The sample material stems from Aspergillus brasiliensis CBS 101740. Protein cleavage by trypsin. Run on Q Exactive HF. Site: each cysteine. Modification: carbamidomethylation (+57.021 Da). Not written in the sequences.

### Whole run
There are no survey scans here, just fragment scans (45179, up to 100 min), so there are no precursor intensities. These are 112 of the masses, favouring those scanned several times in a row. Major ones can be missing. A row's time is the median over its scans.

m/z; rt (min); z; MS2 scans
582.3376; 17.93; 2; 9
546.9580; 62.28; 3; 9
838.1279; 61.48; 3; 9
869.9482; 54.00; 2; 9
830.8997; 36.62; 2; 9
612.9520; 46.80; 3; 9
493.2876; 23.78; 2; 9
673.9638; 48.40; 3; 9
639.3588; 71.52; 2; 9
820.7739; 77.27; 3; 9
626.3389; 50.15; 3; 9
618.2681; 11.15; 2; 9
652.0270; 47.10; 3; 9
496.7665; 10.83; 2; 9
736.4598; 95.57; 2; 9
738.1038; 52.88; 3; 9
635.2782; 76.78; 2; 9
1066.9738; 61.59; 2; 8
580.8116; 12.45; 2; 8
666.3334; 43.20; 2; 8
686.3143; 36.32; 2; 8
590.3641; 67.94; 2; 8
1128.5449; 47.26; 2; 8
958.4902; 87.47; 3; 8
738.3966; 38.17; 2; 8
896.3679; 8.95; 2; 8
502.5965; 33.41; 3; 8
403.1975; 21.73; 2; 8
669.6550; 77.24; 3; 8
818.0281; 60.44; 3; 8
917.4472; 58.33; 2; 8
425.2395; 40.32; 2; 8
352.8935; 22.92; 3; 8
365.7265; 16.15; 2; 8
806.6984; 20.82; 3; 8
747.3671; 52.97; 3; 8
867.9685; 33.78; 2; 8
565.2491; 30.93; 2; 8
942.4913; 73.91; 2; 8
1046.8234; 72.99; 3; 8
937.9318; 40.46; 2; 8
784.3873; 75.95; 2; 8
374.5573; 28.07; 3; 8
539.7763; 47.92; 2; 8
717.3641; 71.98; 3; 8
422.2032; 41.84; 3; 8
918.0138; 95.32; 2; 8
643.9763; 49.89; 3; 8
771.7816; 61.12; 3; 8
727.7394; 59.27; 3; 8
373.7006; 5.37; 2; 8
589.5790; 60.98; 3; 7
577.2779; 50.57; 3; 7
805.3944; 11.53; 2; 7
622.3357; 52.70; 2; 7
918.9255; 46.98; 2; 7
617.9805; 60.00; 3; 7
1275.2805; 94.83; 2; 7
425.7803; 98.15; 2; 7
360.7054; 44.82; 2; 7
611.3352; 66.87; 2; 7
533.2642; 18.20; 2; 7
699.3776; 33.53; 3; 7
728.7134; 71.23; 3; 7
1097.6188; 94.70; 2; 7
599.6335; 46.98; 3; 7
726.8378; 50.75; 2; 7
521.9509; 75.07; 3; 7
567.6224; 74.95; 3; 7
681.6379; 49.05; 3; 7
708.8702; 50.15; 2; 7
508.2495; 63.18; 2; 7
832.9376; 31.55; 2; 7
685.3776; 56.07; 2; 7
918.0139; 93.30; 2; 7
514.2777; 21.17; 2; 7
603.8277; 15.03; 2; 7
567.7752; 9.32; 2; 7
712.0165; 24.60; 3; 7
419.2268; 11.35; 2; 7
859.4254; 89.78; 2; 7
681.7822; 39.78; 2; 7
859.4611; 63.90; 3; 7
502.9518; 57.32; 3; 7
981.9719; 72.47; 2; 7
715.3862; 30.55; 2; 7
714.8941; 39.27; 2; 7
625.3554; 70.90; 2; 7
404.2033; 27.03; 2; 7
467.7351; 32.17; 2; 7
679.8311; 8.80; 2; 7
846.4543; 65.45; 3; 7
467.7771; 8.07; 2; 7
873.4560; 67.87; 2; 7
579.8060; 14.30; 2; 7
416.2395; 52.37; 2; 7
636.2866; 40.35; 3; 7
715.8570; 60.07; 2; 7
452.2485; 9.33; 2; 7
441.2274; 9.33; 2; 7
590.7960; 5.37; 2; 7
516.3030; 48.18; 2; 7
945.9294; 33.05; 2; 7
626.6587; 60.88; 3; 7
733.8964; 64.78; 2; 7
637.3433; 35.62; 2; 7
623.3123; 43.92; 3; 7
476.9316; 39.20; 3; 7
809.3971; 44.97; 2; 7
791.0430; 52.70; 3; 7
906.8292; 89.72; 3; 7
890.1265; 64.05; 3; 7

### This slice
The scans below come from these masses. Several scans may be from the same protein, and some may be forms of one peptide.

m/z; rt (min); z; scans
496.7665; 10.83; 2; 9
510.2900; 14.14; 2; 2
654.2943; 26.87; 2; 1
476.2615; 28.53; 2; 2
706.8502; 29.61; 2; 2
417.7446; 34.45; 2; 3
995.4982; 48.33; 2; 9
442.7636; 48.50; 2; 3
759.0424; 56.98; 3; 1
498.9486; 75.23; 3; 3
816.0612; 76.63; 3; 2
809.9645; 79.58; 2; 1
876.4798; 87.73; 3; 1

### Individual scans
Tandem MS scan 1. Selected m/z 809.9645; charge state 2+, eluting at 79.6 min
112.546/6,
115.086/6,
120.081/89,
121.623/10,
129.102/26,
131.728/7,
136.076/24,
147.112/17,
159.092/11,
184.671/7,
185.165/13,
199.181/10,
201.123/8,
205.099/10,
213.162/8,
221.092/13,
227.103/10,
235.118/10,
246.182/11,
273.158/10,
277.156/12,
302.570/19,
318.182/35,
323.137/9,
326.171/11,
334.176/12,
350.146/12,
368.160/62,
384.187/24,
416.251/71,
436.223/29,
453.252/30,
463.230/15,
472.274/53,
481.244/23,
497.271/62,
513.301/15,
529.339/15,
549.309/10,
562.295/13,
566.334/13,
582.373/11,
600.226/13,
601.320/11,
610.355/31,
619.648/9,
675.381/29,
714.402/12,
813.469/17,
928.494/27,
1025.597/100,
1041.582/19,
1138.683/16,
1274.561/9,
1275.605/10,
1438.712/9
Match: no confident match

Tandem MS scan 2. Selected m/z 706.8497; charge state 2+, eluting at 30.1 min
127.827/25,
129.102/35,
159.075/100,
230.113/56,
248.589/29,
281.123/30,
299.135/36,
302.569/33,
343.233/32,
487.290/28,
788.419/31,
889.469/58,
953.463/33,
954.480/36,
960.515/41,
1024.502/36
Match: TGASAATFAM[Oxidation]SGPVK selected as M+1 [90%]
Ion assignments:
y1-H2O 129.102
b2 159.075
b3 230.113
b4-H2O 299.135
y3 343.233
y5 487.290
y9-CH4SO 889.469
y9 953.463
y10-CH4SO 960.515
y10 1024.502

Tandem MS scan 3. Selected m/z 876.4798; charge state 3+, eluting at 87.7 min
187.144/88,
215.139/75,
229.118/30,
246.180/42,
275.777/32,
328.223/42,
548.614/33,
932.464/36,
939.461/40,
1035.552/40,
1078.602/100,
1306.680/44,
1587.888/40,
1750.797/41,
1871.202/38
Match: TILYNSSGPSPALFVGTTAFELIVK selected as M+2 [60%]
Ion assignments:
a2 187.144
b2 215.139
y2 246.180
b3 328.223
y10 1078.602
y15-H2O 1587.888

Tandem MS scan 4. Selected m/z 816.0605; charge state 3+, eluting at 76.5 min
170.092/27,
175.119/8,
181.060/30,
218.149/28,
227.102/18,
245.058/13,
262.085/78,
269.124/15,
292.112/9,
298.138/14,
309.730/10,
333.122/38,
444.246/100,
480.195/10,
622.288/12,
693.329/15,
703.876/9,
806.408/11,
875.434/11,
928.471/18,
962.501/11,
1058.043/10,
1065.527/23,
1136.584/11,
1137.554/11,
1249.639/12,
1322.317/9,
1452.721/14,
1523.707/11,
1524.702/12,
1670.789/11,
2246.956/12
Match: NM[Oxidation]AFAFDIDGVLAHGNEAIPEAK [90%]
Ion assignments:
y2 218.149
int. PE 227.102
b2-NH3 245.058
b2 262.085
b3-CH4SO 269.124
int. PEA 298.138
b3 333.122
y4 444.246
b4 480.195
y9 928.471
y10 1065.527
y11 1136.584
y12 1249.639

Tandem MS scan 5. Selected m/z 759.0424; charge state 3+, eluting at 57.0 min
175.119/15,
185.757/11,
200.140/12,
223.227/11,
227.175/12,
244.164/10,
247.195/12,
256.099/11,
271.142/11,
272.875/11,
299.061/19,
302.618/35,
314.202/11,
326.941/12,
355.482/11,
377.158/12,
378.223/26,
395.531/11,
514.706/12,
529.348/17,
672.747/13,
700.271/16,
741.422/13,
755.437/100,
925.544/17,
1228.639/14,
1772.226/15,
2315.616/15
Match: AAAASGGEAMQ[Deamidated]VDSTGLPEAVLAR selected as M+2 [50%] or AAAASGGEAMQVDSTGLPEAVLAR selected as M+3 [10%]
Either deamidation, or the instrument picked a heavier isotope.
Ion assignments (first sequence):
y1 175.119
y7++ 378.223
y5 529.348
y7 755.437
y9 925.544
y12 1228.639

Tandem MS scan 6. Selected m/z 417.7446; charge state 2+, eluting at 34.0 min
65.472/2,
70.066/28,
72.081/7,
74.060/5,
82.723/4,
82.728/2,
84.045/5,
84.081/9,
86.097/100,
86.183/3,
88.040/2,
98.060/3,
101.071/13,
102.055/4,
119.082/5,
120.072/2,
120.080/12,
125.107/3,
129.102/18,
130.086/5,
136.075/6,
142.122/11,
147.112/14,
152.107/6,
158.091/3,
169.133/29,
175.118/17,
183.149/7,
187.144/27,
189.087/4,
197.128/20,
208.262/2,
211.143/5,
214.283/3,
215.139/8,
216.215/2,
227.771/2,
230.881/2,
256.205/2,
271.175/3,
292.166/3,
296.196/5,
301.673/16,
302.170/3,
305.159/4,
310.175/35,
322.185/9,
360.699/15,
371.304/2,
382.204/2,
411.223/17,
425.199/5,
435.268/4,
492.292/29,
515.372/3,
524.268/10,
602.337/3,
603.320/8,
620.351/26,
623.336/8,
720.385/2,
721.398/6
Match: LTQGLFR [99%]
Ion assignments:
T immonium 74.060
Q-NH3 immonium 84.045
L/I immonium 86.097
Q immonium 101.071
F immonium 120.080
y1-NH3 158.091
y1 175.118
a2 187.144
b2-H2O 197.128
b2 215.139
y2-NH3 305.159
y2 322.185
b4-H2O 382.204
y3 435.268
y4 492.292
y5-NH3 603.320
y5 620.351
y6 721.398

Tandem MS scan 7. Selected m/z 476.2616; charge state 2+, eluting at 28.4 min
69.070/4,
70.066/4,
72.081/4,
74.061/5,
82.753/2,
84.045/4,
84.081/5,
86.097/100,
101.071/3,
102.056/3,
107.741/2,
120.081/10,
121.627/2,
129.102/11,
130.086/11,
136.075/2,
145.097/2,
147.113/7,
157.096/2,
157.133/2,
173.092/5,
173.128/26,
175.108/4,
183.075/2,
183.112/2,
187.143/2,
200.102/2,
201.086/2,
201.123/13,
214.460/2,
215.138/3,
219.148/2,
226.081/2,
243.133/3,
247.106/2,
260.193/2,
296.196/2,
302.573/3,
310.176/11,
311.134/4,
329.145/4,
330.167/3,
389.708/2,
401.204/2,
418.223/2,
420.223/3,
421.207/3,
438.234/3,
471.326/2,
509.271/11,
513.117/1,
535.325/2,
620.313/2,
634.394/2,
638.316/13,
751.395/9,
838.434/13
Match: ISIEAQYK [99%]
Ion assignments:
E-H2O immonium 84.045
K-NH3 immonium 84.081
L/I immonium 86.097
Q immonium 101.071
E immonium 102.056
y1-H2O 129.102
y1-NH3 130.086
Y immonium 136.075
y1 147.113
int. EA-CO 173.092
a2 173.128
int. EA-H2O 183.075
b2-H2O 183.112
int. AQ 200.102
int. EA 201.086
b2 201.123
int. IE-CO 215.138
int. IE 243.133
b3-H2O 296.196
y2 310.176
int. EAQ-H2O 311.134
int. EAQ 329.145
int. SIE 330.167
int. SIEA 401.204
y3-H2O 420.223
y3-NH3 421.207
y3 438.234
y4 509.271
y5-H2O 620.313
y5 638.316
y6 751.395
y7 838.434

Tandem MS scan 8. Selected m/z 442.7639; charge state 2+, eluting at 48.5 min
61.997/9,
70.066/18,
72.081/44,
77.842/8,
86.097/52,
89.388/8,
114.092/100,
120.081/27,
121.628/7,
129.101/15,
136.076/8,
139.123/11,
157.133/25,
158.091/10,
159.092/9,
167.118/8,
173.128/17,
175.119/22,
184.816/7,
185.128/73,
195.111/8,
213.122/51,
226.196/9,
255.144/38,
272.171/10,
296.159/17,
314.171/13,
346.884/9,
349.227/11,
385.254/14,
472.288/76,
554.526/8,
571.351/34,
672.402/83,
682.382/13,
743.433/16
Match: ALEVSIPR [99%]
Ion assignments:
P immonium 70.066
V immonium 72.081
L/I immonium 86.097
a2 157.133
y1-NH3 158.091
b2-H2O 167.118
y1 175.119
b2 185.128
y2-NH3 255.144
y2 272.171
b3-H2O 296.159
b3 314.171
y3 385.254
y4 472.288
y5 571.351
y6-H2O 682.382

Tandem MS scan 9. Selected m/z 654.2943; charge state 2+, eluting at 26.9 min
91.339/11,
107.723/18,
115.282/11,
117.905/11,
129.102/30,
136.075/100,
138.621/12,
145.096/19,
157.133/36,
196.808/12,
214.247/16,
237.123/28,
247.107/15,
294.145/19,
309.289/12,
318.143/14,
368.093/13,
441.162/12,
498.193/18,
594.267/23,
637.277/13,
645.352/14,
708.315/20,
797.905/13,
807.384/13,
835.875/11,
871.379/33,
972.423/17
Match: ATYTYADEVM[Oxidation]K [99%]
Ion assignments:
y1-H2O 129.102
Y immonium 136.075
a2 145.096
int. VM[Oxidation] 247.107
y2 294.145
b3-H2O 318.143
y5 637.277
y6 708.315
y7-CH4SO 807.384
y7 871.379
y8 972.423

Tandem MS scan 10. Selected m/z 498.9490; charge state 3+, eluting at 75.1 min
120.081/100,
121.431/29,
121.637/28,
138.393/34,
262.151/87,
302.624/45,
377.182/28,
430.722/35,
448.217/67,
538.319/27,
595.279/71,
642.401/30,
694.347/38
Match: IKFDAILVFADSR [90%]
Ion assignments:
F immonium 120.081
y2 262.151
y3 377.182
y4 448.217
y5 595.279
y6 694.347

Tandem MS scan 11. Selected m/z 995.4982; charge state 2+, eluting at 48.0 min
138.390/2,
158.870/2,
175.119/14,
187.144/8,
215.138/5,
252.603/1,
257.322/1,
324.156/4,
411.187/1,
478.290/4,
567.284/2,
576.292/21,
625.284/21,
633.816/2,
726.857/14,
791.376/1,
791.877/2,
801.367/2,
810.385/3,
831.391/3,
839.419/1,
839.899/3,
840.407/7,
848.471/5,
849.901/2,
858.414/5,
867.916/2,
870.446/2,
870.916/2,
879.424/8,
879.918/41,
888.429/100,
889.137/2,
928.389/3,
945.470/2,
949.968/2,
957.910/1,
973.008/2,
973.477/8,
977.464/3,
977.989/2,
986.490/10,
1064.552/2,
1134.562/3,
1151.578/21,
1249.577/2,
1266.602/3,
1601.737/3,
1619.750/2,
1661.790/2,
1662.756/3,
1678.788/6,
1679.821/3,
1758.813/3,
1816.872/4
Match: unassigned

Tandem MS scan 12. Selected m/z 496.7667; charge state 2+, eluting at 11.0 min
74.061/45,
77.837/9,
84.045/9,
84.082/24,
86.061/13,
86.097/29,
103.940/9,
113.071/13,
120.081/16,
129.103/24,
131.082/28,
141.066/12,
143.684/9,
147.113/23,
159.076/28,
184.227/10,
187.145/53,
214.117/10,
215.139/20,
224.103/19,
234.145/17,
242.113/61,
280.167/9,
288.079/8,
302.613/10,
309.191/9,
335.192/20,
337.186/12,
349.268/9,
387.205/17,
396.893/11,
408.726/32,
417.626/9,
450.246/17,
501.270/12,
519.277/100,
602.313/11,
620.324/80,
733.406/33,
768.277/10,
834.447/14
Match: SAETLISGSK [30%]
Ion assignments:
T immonium 74.061
E-H2O immonium 84.045
K-NH3 immonium 84.082
L/I immonium 86.097
y1-H2O 129.103
a2 131.082
b2-H2O 141.066
y1 147.113
b2 159.076
y2 234.145
y8-H2O++ 408.726
y8 834.447

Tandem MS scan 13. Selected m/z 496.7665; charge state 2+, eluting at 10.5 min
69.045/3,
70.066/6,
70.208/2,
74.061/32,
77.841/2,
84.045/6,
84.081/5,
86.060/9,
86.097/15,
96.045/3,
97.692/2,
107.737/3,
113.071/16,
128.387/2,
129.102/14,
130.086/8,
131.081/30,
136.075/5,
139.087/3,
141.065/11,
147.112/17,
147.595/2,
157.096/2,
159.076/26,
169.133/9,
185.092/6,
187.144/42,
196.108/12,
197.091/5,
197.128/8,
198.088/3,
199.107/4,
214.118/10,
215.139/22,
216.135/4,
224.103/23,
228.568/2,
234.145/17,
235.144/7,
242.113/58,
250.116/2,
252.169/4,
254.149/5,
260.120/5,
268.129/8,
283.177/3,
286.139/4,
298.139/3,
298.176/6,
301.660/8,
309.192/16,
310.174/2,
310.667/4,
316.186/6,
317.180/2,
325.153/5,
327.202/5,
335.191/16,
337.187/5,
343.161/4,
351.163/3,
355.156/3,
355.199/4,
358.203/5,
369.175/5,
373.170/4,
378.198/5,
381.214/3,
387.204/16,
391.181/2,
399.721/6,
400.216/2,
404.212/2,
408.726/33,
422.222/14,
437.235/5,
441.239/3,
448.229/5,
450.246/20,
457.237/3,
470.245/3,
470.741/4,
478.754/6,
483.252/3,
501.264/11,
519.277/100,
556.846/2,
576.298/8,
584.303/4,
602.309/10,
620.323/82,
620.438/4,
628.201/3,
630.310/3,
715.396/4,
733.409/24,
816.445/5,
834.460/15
Match: SATELISGSK [45%] or SAETLISGSK [5%]
The peaks leave doubt about the order of one residue pair.
Ion assignments (first sequence):
T immonium 74.061
E-H2O immonium 84.045
K-NH3 immonium 84.081
L/I immonium 86.097
y1-H2O 129.102
y1-NH3 130.086
a2 131.081
b2-H2O 141.065
y1 147.112
b2 159.076
y2-H2O 216.135
y2 234.145
b3-H2O 242.113
y7-H2O++ 358.203
y4 378.198
y8-H2O++ 408.726
y7-H2O 715.396
y7 733.409
y8-H2O 816.445
y8 834.460

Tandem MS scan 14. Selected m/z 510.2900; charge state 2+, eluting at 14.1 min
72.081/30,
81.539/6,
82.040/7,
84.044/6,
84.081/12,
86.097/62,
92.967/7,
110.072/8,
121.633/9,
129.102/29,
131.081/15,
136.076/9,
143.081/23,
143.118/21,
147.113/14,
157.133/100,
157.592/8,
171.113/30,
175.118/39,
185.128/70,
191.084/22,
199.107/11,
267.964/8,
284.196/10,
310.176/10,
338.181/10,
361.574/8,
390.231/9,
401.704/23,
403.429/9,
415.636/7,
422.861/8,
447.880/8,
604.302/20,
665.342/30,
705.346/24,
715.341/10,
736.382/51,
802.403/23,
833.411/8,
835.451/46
Match: AIVASSTGSVK [99%]
Ion assignments:
V immonium 72.081
K-NH3 immonium 84.081
L/I immonium 86.097
y1-H2O 129.102
int. VA-CO 143.118
y1 147.113
a2 157.133
int. VA 171.113
b2 185.128
b3 284.196
y4 390.231
y7 665.342
y8 736.382
y9 835.451

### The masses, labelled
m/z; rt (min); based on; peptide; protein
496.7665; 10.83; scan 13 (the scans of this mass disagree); SATELISGSK (only a guess); -
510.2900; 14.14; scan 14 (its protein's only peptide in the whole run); AIVASSTGSVK; Pre-mRNA-processing factor 19 (A0A1L9UZY6) (rests on one peptide)
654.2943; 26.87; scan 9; ATYTYADEVM[Oxidation]K; Uncharacterized protein (A0A1L9UTF4)
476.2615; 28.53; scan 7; ISIEAQYK; Uncharacterized protein (A0A1L9UTF4)
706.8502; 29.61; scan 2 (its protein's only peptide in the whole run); TGASAATFAM[Oxidation]SGPVK selected as M+1; Pre-mRNA-processing factor 19 (A0A1L9UZY6) (rests on one peptide)
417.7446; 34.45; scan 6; LTQGLFR; Uncharacterized protein (A0A1L9UTF4)
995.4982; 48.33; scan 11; unknown; -
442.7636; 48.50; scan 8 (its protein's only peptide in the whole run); ALEVSIPR; Ras-GEF domain-containing protein (A0A1L9UWA3) (rests on one peptide)
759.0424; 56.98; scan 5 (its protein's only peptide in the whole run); AAAASGGEAMQ[Deamidated]VDSTGLPEAVLAR selected as M+2 (only a guess); Pre-mRNA-processing factor 19 (A0A1L9UZY6), if the peptide is right (rests on one peptide)
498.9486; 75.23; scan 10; IKFDAILVFADSR; Uncharacterized protein (A0A1L9UTF4)
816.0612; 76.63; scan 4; NM[Oxidation]AFAFDIDGVLAHGNEAIPEAK; Uncharacterized protein (A0A1L9UTF4)
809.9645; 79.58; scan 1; unknown; -
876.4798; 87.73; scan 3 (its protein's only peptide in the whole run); TILYNSSGPSPALFVGTTAFELIVK selected as M+2 (uncertain); Vacuolar protein sorting-associated protein 1 (A0A1L9UVP4), if the peptide is right (rests on one peptide)

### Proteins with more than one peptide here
- Scans 2 and 14: 2 peptides of Pre-mRNA-processing factor 19 (ASPBRDRAFT_24909, A0A1L9UZY6). These scans cover residues 255-265 and 352-366 of its 476 residues. Scan 5 may belong here too.
- Scans 4, 6, 7, 9 and 10: 5 peptides of Uncharacterized protein (ASPBRDRAFT_52813, A0A1L9UTF4). These scans cover residues 123-145, 268-280, 333-347 and 365-375 of its 476 residues.